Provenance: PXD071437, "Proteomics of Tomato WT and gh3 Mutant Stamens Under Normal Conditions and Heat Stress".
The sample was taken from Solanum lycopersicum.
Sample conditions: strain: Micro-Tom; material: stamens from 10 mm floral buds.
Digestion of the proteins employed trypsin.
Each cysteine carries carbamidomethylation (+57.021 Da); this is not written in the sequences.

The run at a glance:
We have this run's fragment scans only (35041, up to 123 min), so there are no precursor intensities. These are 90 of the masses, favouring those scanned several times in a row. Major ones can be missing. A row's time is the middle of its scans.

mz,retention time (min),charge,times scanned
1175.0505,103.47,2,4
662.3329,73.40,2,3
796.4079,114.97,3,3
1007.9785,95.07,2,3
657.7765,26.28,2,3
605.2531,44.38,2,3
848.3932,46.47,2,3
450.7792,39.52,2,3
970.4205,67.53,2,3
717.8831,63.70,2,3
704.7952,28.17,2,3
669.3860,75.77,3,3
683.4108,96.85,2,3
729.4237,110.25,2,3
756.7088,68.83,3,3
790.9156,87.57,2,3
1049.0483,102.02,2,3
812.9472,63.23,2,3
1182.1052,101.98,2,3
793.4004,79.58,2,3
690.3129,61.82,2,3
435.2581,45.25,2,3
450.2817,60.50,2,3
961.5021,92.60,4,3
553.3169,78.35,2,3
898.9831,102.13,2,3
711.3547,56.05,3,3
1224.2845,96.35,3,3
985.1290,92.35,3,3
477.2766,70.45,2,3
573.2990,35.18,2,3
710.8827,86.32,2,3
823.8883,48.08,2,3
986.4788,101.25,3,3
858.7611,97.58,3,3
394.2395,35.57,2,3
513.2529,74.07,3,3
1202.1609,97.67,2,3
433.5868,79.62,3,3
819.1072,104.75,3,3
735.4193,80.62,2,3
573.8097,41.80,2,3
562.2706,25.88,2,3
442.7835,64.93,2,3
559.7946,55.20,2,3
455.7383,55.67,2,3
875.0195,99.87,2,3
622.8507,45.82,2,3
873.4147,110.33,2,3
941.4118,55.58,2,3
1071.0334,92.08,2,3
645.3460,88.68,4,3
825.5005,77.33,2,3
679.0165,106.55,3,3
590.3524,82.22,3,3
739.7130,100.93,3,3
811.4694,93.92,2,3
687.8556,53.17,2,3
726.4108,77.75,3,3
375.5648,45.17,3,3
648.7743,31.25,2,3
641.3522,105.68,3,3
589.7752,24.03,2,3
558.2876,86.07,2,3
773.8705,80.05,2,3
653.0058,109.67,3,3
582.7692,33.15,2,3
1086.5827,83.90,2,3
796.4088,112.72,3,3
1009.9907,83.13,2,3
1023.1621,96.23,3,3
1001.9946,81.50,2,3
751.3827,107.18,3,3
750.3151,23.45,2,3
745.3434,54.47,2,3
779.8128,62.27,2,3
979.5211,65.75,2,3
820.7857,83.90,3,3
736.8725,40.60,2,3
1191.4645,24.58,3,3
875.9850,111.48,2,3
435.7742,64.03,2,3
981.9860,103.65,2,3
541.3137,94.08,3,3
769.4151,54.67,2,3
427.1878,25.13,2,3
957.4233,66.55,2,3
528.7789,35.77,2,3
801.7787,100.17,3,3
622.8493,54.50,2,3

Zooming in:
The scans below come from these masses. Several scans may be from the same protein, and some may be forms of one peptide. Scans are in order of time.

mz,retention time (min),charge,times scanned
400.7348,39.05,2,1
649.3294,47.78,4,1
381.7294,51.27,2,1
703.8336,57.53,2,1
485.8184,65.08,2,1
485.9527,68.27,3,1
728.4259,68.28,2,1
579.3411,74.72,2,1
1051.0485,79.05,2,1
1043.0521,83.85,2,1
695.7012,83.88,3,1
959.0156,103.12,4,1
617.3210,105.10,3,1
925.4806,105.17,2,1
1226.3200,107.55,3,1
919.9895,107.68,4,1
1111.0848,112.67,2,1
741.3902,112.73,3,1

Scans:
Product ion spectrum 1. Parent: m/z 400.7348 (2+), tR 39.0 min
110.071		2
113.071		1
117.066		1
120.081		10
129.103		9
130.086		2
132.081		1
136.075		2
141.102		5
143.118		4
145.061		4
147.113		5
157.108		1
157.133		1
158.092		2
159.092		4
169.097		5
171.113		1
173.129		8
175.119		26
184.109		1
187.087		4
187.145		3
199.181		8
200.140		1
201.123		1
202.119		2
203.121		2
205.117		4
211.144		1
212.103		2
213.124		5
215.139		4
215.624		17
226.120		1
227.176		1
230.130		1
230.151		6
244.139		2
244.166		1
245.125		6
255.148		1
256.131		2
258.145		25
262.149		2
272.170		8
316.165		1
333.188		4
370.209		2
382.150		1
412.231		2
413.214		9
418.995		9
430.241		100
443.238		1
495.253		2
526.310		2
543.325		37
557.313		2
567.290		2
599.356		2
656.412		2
Explained peaks: 175.12 y1 +R, 262.15 y2 +S, 333.19 y3 +A, 430.24 y4 +P, 215.62 y4++, 543.33 y5 +L, 656.41 y6 +I, 145.06 b2 +SG, 258.15 b3 +I, 157.11 y1-H2O, 158.09 y1-NH3, 244.14 y2-H2O, 245.13 y2-NH3, 316.17 y3-NH3, 412.23 y4-H2O, 413.21 y4-NH3, 117.07 a2, 230.15 a3, 141.10 internal PA-CO, 143.12 internal GI-CO, 169.10 internal PA, 171.11 internal GI, 199.18 internal IL-CO, 211.14 internal LP, 227.18 internal IL, 256.13 internal PAS
Putative peptide: SGILPASR
P(correct): 0.99
Alternative assignments: none

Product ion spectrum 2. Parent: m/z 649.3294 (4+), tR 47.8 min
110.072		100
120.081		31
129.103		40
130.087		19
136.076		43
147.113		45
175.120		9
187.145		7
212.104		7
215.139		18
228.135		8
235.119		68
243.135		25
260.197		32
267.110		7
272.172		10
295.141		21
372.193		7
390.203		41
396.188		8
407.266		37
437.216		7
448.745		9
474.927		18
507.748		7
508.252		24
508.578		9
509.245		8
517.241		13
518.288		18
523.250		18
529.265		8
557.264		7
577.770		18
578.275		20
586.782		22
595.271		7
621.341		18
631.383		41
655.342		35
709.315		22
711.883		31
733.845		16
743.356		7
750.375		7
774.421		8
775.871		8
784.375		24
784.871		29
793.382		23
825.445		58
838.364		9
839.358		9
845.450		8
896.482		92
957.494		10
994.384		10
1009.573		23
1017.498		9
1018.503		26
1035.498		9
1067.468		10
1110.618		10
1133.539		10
Explained peaks: 147.11 y1 +K, 518.29 y4 +ELE, 655.34 y5 +H, 825.45 y7 +GI, 896.48 y8 +A, 448.75 y8++, 1009.57 y9 +I, 1110.62 y10 +T, 711.88 y14++, 474.93 y14+++, 235.12 b2 +HP, 557.26 b5 +GQH, 507.75 b9++, 586.78 b11++ +AS, 793.38 b16++, 129.10 y1-H2O, 130.09 y1-NH3, 577.77 b11-H2O++, 733.85 b15-H2O++, 784.38 b16-H2O++, 784.87 b16-NH3++, 529.27 a5, 187.15 internal TI-CO, 212.10 internal PGG, 215.14 internal TI, 243.14 internal EL, 267.11 internal HE, 437.22 internal GIHE, 509.25 internal QHKD, 110.07 H immonium, 578.28 b11-H2O++ isotope
Putative peptide: HPGQHKDDVASPGGTTIAGIHELEK
P(correct): 0.90
Alternative assignments: none

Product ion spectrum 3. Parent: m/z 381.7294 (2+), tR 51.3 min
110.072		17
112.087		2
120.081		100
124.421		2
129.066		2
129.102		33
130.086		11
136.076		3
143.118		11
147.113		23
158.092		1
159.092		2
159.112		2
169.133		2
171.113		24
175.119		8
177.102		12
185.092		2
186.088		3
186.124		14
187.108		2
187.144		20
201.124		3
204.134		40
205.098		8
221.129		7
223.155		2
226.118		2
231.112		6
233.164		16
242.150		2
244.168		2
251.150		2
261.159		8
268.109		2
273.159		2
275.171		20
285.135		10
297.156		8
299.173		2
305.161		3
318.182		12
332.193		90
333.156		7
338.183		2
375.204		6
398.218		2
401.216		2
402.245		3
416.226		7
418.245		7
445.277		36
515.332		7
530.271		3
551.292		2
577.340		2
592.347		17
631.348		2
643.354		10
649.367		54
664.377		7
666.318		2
Explained peaks: 147.11 y1 +K, 204.13 y2 +G, 275.17 y3 +A, 332.19 y4 +G, 445.28 y5 +I, 592.35 y6 +F, 649.37 y7 +G, 171.11 b2 +LG, 318.18 b3 +F, 129.10 y1-H2O, 130.09 y1-NH3, 186.12 y2-H2O, 187.11 y2-NH3, 143.12 a2, 129.07 internal GA, 177.10 internal GF-CO, 186.09 internal GAG, 205.10 internal GF, 233.16 internal FI-CO, 242.15 internal IGA, 261.16 internal FI, 299.17 internal IGAG, 375.20 internal GFIG, 120.08 F immonium
Putative peptide: LGFIGAGK
P(correct): 0.99
Alternative assignments: none

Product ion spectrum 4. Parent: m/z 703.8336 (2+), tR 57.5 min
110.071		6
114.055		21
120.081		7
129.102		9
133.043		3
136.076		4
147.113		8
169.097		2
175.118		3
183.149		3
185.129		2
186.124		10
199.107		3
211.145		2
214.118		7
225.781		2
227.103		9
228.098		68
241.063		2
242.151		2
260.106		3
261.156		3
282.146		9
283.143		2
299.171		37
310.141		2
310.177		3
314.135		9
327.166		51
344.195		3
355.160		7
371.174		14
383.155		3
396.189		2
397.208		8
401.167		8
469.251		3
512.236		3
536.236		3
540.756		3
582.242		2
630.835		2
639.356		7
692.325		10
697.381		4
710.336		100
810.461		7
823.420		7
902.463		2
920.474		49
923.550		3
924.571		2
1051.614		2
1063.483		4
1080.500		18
Explained peaks: 147.11 y1 +K, 310.18 y2 +Y, 397.21 y3 +S, 512.24 y4 +D, 710.34 y6 +PT, 823.42 y7 +I, 920.47 y8 +P, 1080.50 y9 +C, 540.76 y9++, 114.06 b1 +[+42.0106]-A, 228.10 b2 +N, 327.17 b3 +V, 129.10 y1-H2O, 692.33 y6-H2O, 902.46 y8-H2O, 1063.48 y9-NH3, 310.14 b3-NH3, 299.17 a3, 183.15 internal PI-CO, 186.12 internal NV-CO, 199.11 internal PT, 211.15 internal PI, 214.12 internal NV, 260.11 internal VC, 314.14 internal PTD, 371.17 internal CPI, 401.17 internal PTDS, 133.04 C(cam) immonium, 136.08 Y immonium
Putative peptide: [+42.0106]-ANVCPIPTDSYK
P(correct): 0.99
Alternative assignments: none

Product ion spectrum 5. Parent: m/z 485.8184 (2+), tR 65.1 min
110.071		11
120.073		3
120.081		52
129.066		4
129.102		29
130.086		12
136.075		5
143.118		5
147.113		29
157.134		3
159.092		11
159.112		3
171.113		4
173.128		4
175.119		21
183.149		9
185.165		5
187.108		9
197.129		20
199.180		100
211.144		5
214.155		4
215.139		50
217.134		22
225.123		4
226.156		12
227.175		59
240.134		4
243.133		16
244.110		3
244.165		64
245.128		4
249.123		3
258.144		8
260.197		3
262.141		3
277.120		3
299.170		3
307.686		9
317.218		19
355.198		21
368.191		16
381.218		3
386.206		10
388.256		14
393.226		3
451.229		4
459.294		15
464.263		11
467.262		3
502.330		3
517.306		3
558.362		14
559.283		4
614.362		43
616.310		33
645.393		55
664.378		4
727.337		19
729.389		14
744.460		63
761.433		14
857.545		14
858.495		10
Explained peaks: 147.11 y1 +K, 260.20 y2 +I, 317.22 y3 +G, 388.26 y4 +A, 459.29 y5 +A, 558.36 y6 +V, 645.39 y7 +S, 744.46 y8 +V, 857.55 y9 +L, 227.18 b2 +LL, 129.10 y1-H2O, 130.09 y1-NH3, 199.18 a2, 240.13 internal SVA-H2O, 258.14 internal SVA, 299.17 internal VAAG
Putative peptide: LLVSVAAGIK
P(correct): 0.99
Alternative assignments: none

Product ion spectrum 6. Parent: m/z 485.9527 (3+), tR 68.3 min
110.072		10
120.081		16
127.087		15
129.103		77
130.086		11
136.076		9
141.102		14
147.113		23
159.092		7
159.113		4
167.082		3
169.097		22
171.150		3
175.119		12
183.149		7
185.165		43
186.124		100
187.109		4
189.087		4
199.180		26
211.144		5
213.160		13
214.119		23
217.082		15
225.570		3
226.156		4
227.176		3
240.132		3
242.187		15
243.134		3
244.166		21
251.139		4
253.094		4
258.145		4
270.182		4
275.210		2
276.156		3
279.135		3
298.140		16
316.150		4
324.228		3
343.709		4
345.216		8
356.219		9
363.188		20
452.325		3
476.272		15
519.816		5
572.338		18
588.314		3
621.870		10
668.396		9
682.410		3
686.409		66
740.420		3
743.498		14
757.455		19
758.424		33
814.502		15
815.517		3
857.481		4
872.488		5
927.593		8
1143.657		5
Explained peaks: 147.11 y1 +K, 276.16 y2 +E, 363.19 y3 +S, 476.27 y4 +L, 686.41 y6 +PI, 343.71 y6++, 814.50 y7 +K, 927.59 y8 +L, 1143.66 y10 +SE, 572.34 y10++, 621.87 y11++ +V, 214.12 b2 +NV, 129.10 y1-H2O, 130.09 y1-NH3, 258.15 y2-H2O, 668.40 y6-H2O, 519.82 y9-H2O++, 186.12 a2, 298.14 internal VSE-H2O, 316.15 internal VSE, 324.23 internal PIL, 452.33 internal LKPI
Putative peptide: NVVSELKPILSEK
P(correct): 0.99
Alternative assignments: none
Probable second peptide in the scan: LVGLGWTPK, 2+, precursor 485.79. Ions: 213.16 b2, 244.17 y2, 270.18 b3, 345.22 y3, 588.31 y5, 758.42 y7

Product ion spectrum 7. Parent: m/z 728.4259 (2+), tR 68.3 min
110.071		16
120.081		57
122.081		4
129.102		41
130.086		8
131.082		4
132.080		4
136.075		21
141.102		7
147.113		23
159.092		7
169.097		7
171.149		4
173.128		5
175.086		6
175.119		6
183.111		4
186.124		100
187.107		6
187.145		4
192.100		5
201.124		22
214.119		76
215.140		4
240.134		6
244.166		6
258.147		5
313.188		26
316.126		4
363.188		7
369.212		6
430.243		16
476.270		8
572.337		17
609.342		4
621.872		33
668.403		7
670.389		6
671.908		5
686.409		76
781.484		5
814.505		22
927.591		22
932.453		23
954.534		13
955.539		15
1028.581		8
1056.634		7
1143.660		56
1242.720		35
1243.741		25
The same neutral mass as scan 6, at another charge and at about the same time. The peaks in common include scan 6's y3, y4, y6, y7, y8, y10, y10++ and y11++.
Explained peaks: 147.11 y1 +K, 363.19 y3 +SE, 476.27 y4 +L, 686.41 y6 +PI, 814.51 y7 +K, 927.59 y8 +L, 1056.63 y9 +E, 1143.66 y10 +S, 572.34 y10++, 1242.72 y11 +V, 621.87 y11++, 214.12 b2 +NV, 313.19 b3 +V, 129.10 y1-H2O, 130.09 y1-NH3, 258.15 y2-H2O, 668.40 y6-H2O, 186.12 a2, 169.10 internal VS-H2O, 173.13 internal LS-CO, 183.11 internal LS-H2O, 187.11 internal VS, 201.12 internal LS
Putative peptide: NVVSELKPILSEK
P(correct): 0.99
Alternative assignments: none

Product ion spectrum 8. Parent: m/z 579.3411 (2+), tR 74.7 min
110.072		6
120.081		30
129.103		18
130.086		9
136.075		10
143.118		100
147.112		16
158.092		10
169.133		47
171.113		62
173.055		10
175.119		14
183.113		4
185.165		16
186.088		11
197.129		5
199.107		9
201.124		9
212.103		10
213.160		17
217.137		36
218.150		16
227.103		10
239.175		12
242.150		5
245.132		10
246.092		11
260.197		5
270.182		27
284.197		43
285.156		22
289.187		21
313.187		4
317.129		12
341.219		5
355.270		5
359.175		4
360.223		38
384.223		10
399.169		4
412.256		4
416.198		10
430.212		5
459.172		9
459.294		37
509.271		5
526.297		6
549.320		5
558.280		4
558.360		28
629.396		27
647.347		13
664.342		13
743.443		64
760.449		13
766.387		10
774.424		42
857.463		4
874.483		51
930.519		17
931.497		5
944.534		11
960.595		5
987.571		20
Explained peaks: 147.11 y1 +K, 218.15 y2 +A, 289.19 y3 +A, 360.22 y4 +A, 459.29 y5 +V, 558.36 y6 +V, 629.40 y7 +A, 743.44 y8 +N, 874.48 y9 +M, 987.57 y10 +L, 171.11 b2 +GI, 284.20 b3 +L, 129.10 y1-H2O, 130.09 y1-NH3, 201.12 y2-NH3, 857.46 y9-NH3, 143.12 a2, 158.09 internal NA-CO, 186.09 internal NA, 217.14 internal LM-CO, 242.15 internal VAA, 245.13 internal LM, 246.09 internal MN, 270.18 internal AVV, 285.16 internal NAV, 313.19 internal VAAA, 317.13 internal MNA, 341.22 internal AVVA, 359.18 internal LMN, 384.22 internal NAVV, 416.20 internal MNAV, 430.21 internal LMNA
Putative peptide: GILMNAVVAAAK
P(correct): 0.99
Alternative assignments: none

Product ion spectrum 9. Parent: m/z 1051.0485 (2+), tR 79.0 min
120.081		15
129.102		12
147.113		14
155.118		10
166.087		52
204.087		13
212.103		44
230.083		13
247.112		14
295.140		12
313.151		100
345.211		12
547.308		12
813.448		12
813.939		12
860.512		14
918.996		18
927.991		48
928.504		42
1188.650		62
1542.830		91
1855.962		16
Explained peaks: 147.11 y1 +K, 547.31 y5, 860.51 y8 +TVI, 1188.65 y12, 1542.83 y16, 927.99 y19++ +PNT, 247.11 b2 +VM[+15.9949], 129.10 y1-H2O, 813.45 y17-H2O++, 813.94 y17-NH3++, 919.00 y19-H2O++, 212.10 internal PN, 295.14 internal PNT-H2O, 313.15 internal PNT
Putative peptide: VM[+15.9949]PNTPSAVGEAATVITLGEK
P(correct): 0.90
Alternative assignments: none

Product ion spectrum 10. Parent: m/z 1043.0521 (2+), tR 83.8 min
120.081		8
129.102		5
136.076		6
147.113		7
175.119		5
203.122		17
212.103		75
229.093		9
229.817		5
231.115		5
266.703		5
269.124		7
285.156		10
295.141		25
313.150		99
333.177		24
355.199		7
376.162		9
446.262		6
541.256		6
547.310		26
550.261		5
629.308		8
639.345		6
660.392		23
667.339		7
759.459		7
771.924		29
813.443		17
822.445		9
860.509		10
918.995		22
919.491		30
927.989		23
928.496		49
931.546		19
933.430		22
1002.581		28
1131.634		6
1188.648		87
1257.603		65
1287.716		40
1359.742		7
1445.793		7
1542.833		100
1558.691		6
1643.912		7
Relative to scan 9, this peptide measures about 15.99 Da lighter. The peaks in common include that scan's y1, y5, y8, y12, y16 and y19++. Moved by the same mass: scan 9's b2 to 231.12.
Explained peaks: 147.11 y1 +K, 333.18 y3 +GE, 446.26 y4 +L, 547.31 y5 +T, 660.39 y6 +I, 759.46 y7 +V, 860.51 y8 +T, 931.55 y9 +A, 1002.58 y10 +A, 1131.63 y11 +E, 1188.65 y12 +G, 1287.72 y13 +V, 1445.79 y15 +SA, 1542.83 y16 +P, 771.92 y16++, 822.45 y17++ +T, 927.99 y19++ +PN, 231.12 b2 +VM, 129.10 y1-H2O, 813.44 y17-H2O++, 919.00 y19-H2O++, 919.49 y19-NH3++, 203.12 a2, 212.10 internal PN, 295.14 internal PNT-H2O, 313.15 internal PNT, 355.20 internal PSAV, 928.50 y19++ isotope
Putative peptide: VMPNTPSAVGEAATVITLGEK
P(correct): 0.99
Alternative assignments: none

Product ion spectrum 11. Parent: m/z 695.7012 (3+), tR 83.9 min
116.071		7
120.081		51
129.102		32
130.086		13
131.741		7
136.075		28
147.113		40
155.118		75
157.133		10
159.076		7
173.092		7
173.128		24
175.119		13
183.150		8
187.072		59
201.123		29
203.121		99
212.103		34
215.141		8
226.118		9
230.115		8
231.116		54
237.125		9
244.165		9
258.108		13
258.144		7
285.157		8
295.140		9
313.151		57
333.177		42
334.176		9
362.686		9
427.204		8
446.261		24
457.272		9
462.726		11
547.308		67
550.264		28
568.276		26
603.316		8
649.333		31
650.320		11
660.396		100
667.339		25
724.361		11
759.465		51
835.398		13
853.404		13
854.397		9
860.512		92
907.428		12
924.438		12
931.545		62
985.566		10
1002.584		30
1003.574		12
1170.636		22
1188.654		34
The same neutral mass as scan 10, in a different charge state and at about the same time. Recurring here: scan 10's y4, y5, y6, y7, y8, y9, y10 and y12.
Explained peaks: 147.11 y1 +K, 333.18 y3 +GE, 446.26 y4 +L, 547.31 y5 +T, 660.40 y6 +I, 759.47 y7 +V, 860.51 y8 +T, 931.55 y9 +A, 1002.58 y10 +A, 1188.65 y12 +GE, 231.12 b2 +VM, 129.10 y1-H2O, 130.09 y1-NH3, 258.14 y2-H2O, 457.27 y9-H2O++, 985.57 y10-NH3, 1170.64 y12-H2O, 203.12 a2, 159.08 internal SA, 173.09 internal AT, 173.13 internal TV-CO, 187.07 internal GE, 201.12 internal TV, 212.10 internal PN, 215.14 internal IT, 258.11 internal GEA, 295.14 internal PNT-H2O, 313.15 internal PNT, 568.28 internal PNTPSA
Putative peptide: VMPNTPSAVGEAATVITLGEK
P(correct): 0.99
Alternative assignments: none

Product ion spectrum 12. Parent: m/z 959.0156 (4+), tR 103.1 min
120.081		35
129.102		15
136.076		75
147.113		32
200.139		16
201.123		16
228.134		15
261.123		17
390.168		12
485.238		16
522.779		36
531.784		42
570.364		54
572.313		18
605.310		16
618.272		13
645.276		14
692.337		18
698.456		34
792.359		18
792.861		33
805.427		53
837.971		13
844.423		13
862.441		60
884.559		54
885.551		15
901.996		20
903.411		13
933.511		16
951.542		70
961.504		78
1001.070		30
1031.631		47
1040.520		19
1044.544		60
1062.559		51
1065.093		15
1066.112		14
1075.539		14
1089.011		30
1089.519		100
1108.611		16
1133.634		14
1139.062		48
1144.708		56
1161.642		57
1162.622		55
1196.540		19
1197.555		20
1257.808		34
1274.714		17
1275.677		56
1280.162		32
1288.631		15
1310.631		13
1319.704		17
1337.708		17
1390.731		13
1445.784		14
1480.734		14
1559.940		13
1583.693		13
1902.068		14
Explained peaks: 147.11 y1 +K, 570.36 y5, 698.46 y6 +K, 884.56 y8 +SV, 1031.63 y9 +F, 1144.71 y10 +I, 1257.81 y11 +I, 902.00 y16++, 1902.07 y17 +V, 951.54 y17++, 1001.07 y18++ +V, 1065.09 y19++ +Q, 1108.61 y20++ +S, 1280.16 y23++ +DNN, 605.31 b5, 692.34 b6 +S, 805.43 b7 +I, 862.44 b8 +G, 961.50 b9 +V, 1062.56 b10 +T, 531.78 b10++, 1161.64 b11 +V, 1274.71 b12 +L, 1288.63 b24++, 129.10 y1-H2O, 844.42 b8-H2O, 1044.54 b10-H2O, 522.78 b10-H2O++, 572.31 b11-H2O++, 933.51 a9, 1133.63 a11, 200.14 internal QV-CO, 201.12 internal SI, 228.13 internal QV, 120.08 F immonium
Putative peptide: RTAFESIGVTVLDNNSQVVEDSDVIIFSVKPQVVK
P(correct): 0.99
Alternative assignments: none

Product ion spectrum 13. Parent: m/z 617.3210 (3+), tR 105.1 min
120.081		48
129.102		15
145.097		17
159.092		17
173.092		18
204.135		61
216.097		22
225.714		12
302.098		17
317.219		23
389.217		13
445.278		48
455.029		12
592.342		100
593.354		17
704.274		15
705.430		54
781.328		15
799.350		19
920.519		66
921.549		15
Explained peaks: 204.14 y2 +GK, 317.22 y3 +I, 445.28 y5 +GA, 592.34 y6 +F, 705.43 y7 +L, 920.52 y9 +SQ, 173.09 b2 +AT, 704.27 b7, 129.10 y1-H2O, 799.35 b8-H2O, 145.10 a2, 216.10 internal SQ, 302.10 internal EDG, 389.22 internal QLF, 120.08 F immonium
Putative peptide: ATTEDGELISQLFGAIGK
P(correct): 0.90
Alternative assignments: none

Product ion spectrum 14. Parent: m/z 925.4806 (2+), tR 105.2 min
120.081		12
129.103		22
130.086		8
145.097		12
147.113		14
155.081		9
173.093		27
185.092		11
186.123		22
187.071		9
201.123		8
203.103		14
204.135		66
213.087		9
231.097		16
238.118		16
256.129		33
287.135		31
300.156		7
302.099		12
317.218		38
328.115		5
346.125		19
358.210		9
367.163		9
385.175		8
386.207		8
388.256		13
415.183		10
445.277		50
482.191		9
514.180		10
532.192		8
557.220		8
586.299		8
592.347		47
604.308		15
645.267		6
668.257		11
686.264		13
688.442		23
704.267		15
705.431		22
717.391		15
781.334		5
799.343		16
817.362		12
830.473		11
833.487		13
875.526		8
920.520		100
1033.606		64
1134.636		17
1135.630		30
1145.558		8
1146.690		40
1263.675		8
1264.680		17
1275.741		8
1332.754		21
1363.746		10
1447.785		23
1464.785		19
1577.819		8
Same neutral mass as scan 13, in a different charge state and at about the same time. Recurring here: scan 13's b2, y2, y3, y5, y6, y7 and y9.
Explained peaks: 147.11 y1 +K, 204.14 y2 +G, 317.22 y3 +I, 388.26 y4 +A, 445.28 y5 +G, 592.35 y6 +F, 705.43 y7 +L, 833.49 y8 +Q, 920.52 y9 +S, 1033.61 y10 +I, 1146.69 y11 +L, 1275.74 y12 +E, 1332.75 y13 +G, 1447.79 y14 +D, 173.09 b2 +AT, 817.36 b8, 129.10 y1-H2O, 130.09 y1-NH3, 186.12 y2-H2O, 155.08 b2-H2O, 256.13 b3-H2O, 385.18 b4-H2O, 557.22 b6-H2O, 686.26 b7-H2O, 799.34 b8-H2O, 145.10 a2, 185.09 internal TT-H2O, 187.07 internal GE, 201.12 internal IS, 203.10 internal TT, 213.09 internal TE-H2O, 231.10 internal TE, 300.16 internal GEL, 302.10 internal EDG, 328.12 internal TED-H2O, 346.13 internal TED, 415.18 internal DGEL, 120.08 F immonium
Putative peptide: ATTEDGELISQLFGAIGK
P(correct): 0.99
Alternative assignments: none
Probable second peptide in the scan: TANVTVEPYWPLLFAK, 2+, precursor 925.00. Ions: 287.14 b3, 386.21 b4, 688.44 y6, 1134.64 y9, 1263.68 y10

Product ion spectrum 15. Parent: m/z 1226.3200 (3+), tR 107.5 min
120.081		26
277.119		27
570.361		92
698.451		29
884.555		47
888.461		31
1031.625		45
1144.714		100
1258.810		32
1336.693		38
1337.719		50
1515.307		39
Relative to scan 12, the neutral mass is about 156.10 Da lighter. Shared peaks include that scan's y5, y6, y8, y9 and y10.
Explained peaks: 570.36 y5, 698.45 y6 +K, 884.56 y8 +SV, 1031.63 y9 +F, 1144.71 y10 +I, 1336.69 y24++, 888.46 b9-H2O, 277.12 internal FE, 120.08 F immonium
Putative peptide: TAFESIGVTVLDNNSQVVEDSDVIIFSVKPQVVK
P(correct): 0.60
Alternative assignments: none

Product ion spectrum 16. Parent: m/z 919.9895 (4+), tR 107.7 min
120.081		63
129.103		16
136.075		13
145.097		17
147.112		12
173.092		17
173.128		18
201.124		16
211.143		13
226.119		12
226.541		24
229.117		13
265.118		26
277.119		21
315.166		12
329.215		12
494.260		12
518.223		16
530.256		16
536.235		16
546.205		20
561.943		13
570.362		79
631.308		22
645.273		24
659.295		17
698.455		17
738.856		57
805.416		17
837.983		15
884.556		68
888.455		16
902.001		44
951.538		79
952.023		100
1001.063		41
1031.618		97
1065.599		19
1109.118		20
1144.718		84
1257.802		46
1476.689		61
Against scan 12, the neutral mass is about 156.10 Da lighter. Shared peaks include scan 12's y6, y8, y9, y10, y11, y16++, y17++ and y18++. Moved by the same mass: that scan's b6 to 536.24 (b5 here), b9 to 805.42 (b8 here).
Explained peaks: 147.11 y1 +K, 173.13 y3++ +VV, 570.36 y5 +PQ, 698.46 y6 +K, 884.56 y8 +SV, 1031.62 y9 +F, 1144.72 y10 +I, 1257.80 y11 +I, 902.00 y16++, 951.54 y17++ +V, 1001.06 y18++ +V, 173.09 b2 +TA, 536.24 b5 +FES, 805.42 b8 +IGV, 129.10 y1-H2O, 518.22 b5-H2O, 631.31 b6-H2O, 888.46 b9-H2O, 145.10 a2, 201.12 internal SI, 226.12 internal PQ, 229.12 internal LD, 277.12 internal FE, 315.17 internal SQV, 120.08 F immonium
Putative peptide: TAFESIGVTVLDNNSQVVEDSDVIIFSVKPQVVK
P(correct): 0.90
Alternative assignments: none

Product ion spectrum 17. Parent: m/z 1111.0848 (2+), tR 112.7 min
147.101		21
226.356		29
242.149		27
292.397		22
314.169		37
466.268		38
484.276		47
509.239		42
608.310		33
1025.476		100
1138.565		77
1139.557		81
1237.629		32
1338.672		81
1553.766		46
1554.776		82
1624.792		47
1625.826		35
Explained peaks: 509.24 y5, 608.31 y6 +V, 1025.48 y11, 1138.57 y12 +L, 1237.63 y13 +V, 1338.67 y14 +T, 1553.77 y16 +SQ, 1624.79 y17 +A, 314.17 b3 +ELA, 484.28 b5 +LG, 466.27 b5-H2O, 242.15 internal ALG, 1554.78 y16 isotope
Putative peptide: ELALGLASQTVLGAASMVSGMSK
P(correct): 0.90
Alternative assignments: none

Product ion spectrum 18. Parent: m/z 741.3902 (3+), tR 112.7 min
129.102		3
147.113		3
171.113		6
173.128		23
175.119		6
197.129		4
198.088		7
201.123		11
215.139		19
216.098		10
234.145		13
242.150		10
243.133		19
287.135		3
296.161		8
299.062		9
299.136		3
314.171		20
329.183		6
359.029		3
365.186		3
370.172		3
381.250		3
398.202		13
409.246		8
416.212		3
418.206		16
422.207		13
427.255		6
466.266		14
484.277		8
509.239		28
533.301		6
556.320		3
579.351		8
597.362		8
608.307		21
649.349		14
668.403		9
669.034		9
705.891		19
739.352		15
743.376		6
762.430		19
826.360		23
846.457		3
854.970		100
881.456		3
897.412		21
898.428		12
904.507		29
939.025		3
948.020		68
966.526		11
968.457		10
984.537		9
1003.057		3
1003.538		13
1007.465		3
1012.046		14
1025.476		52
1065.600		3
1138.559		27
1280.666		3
Explained peaks: 147.11 y1 +K, 234.15 y2 +S, 365.19 y3 +M, 422.21 y4 +G, 509.24 y5 +S, 608.31 y6 +V, 739.35 y7 +M, 897.41 y9 +AS, 968.46 y10 +A, 1025.48 y11 +G, 1138.56 y12 +L, 243.13 b2 +EL, 314.17 b3 +A, 427.26 b4 +L, 484.28 b5 +G, 597.36 b6 +L, 668.40 b7 +A, 984.54 b10 +SQT, 129.10 y1-H2O, 1007.47 y11-H2O, 296.16 b3-H2O, 409.25 b4-H2O, 466.27 b5-H2O, 579.35 b6-H2O, 966.53 b10-H2O, 1065.60 b11-H2O, 215.14 a2, 171.11 internal LG, 173.13 internal TV-CO, 198.09 internal SQ-H2O, 201.12 internal TV, 216.10 internal SQ, 242.15 internal ALG, 287.14 internal ASQ, 329.18 internal QTV, 416.21 internal SQTV
Putative peptide: ELALGLASQTVLGAASMVSGMSK with an M+1 precursor
P(correct): 0.99
Alternative assignments: none

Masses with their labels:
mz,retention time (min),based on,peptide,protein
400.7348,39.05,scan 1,SGILPASR,Pyrroline-5-carboxylate reductase (A0A3Q7FME1)
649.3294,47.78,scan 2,HPGQHKDDVASPGGTTIAGIHELEK,Pyrroline-5-carboxylate reductase (A0A3Q7FME1)
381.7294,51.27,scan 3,LGFIGAGK,Pyrroline-5-carboxylate reductase (A0A3Q7FME1)
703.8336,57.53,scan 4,[+42.0106]-ANVCPIPTDSYK,Pyrroline-5-carboxylate reductase (A0A3Q7FME1)
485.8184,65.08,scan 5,LLVSVAAGIK,Pyrroline-5-carboxylate reductase (A0A3Q7FME1)
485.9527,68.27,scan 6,NVVSELKPILSEK,Pyrroline-5-carboxylate reductase (A0A3Q7FME1)
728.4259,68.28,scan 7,NVVSELKPILSEK,Pyrroline-5-carboxylate reductase (A0A3Q7FME1)
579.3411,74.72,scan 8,GILMNAVVAAAK,Pyrroline-5-carboxylate reductase (A0A3Q7FME1)
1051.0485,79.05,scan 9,VM[+15.9949]PNTPSAVGEAATVITLGEK,Pyrroline-5-carboxylate reductase (A0A3Q7FME1)
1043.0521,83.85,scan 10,VMPNTPSAVGEAATVITLGEK,Pyrroline-5-carboxylate reductase (A0A3Q7FME1)
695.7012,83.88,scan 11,VMPNTPSAVGEAATVITLGEK,Pyrroline-5-carboxylate reductase (A0A3Q7FME1)
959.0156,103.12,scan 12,RTAFESIGVTVLDNNSQVVEDSDVIIFSVKPQVVK,Pyrroline-5-carboxylate reductase (A0A3Q7FME1)
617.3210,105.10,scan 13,ATTEDGELISQLFGAIGK,Pyrroline-5-carboxylate reductase (A0A3Q7FME1)
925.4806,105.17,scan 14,ATTEDGELISQLFGAIGK,Pyrroline-5-carboxylate reductase (A0A3Q7FME1)
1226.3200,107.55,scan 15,TAFESIGVTVLDNNSQVVEDSDVIIFSVKPQVVK (uncertain),"Pyrroline-5-carboxylate reductase (A0A3Q7FME1), if the peptide is right"
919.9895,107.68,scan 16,TAFESIGVTVLDNNSQVVEDSDVIIFSVKPQVVK,Pyrroline-5-carboxylate reductase (A0A3Q7FME1)
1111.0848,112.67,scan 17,ELALGLASQTVLGAASMVSGMSK,Pyrroline-5-carboxylate reductase (A0A3Q7FME1)
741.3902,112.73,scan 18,ELALGLASQTVLGAASMVSGMSK with an M+1 precursor,Pyrroline-5-carboxylate reductase (A0A3Q7FME1)

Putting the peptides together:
- Scans 1, 2, 3, 4, 5, 6, 7, 8, 9, 10, 11, 12, 13, 14, 16, 17 and 18: 12 peptides of Pyrroline-5-carboxylate reductase (LOC101261090, A0A3Q7FME1). These scans cover residues 2-21, 33-40, 51-98, 100-109, 125-163, 205-252 and 257-268 of its 276 residues. Scan 15 may belong here too.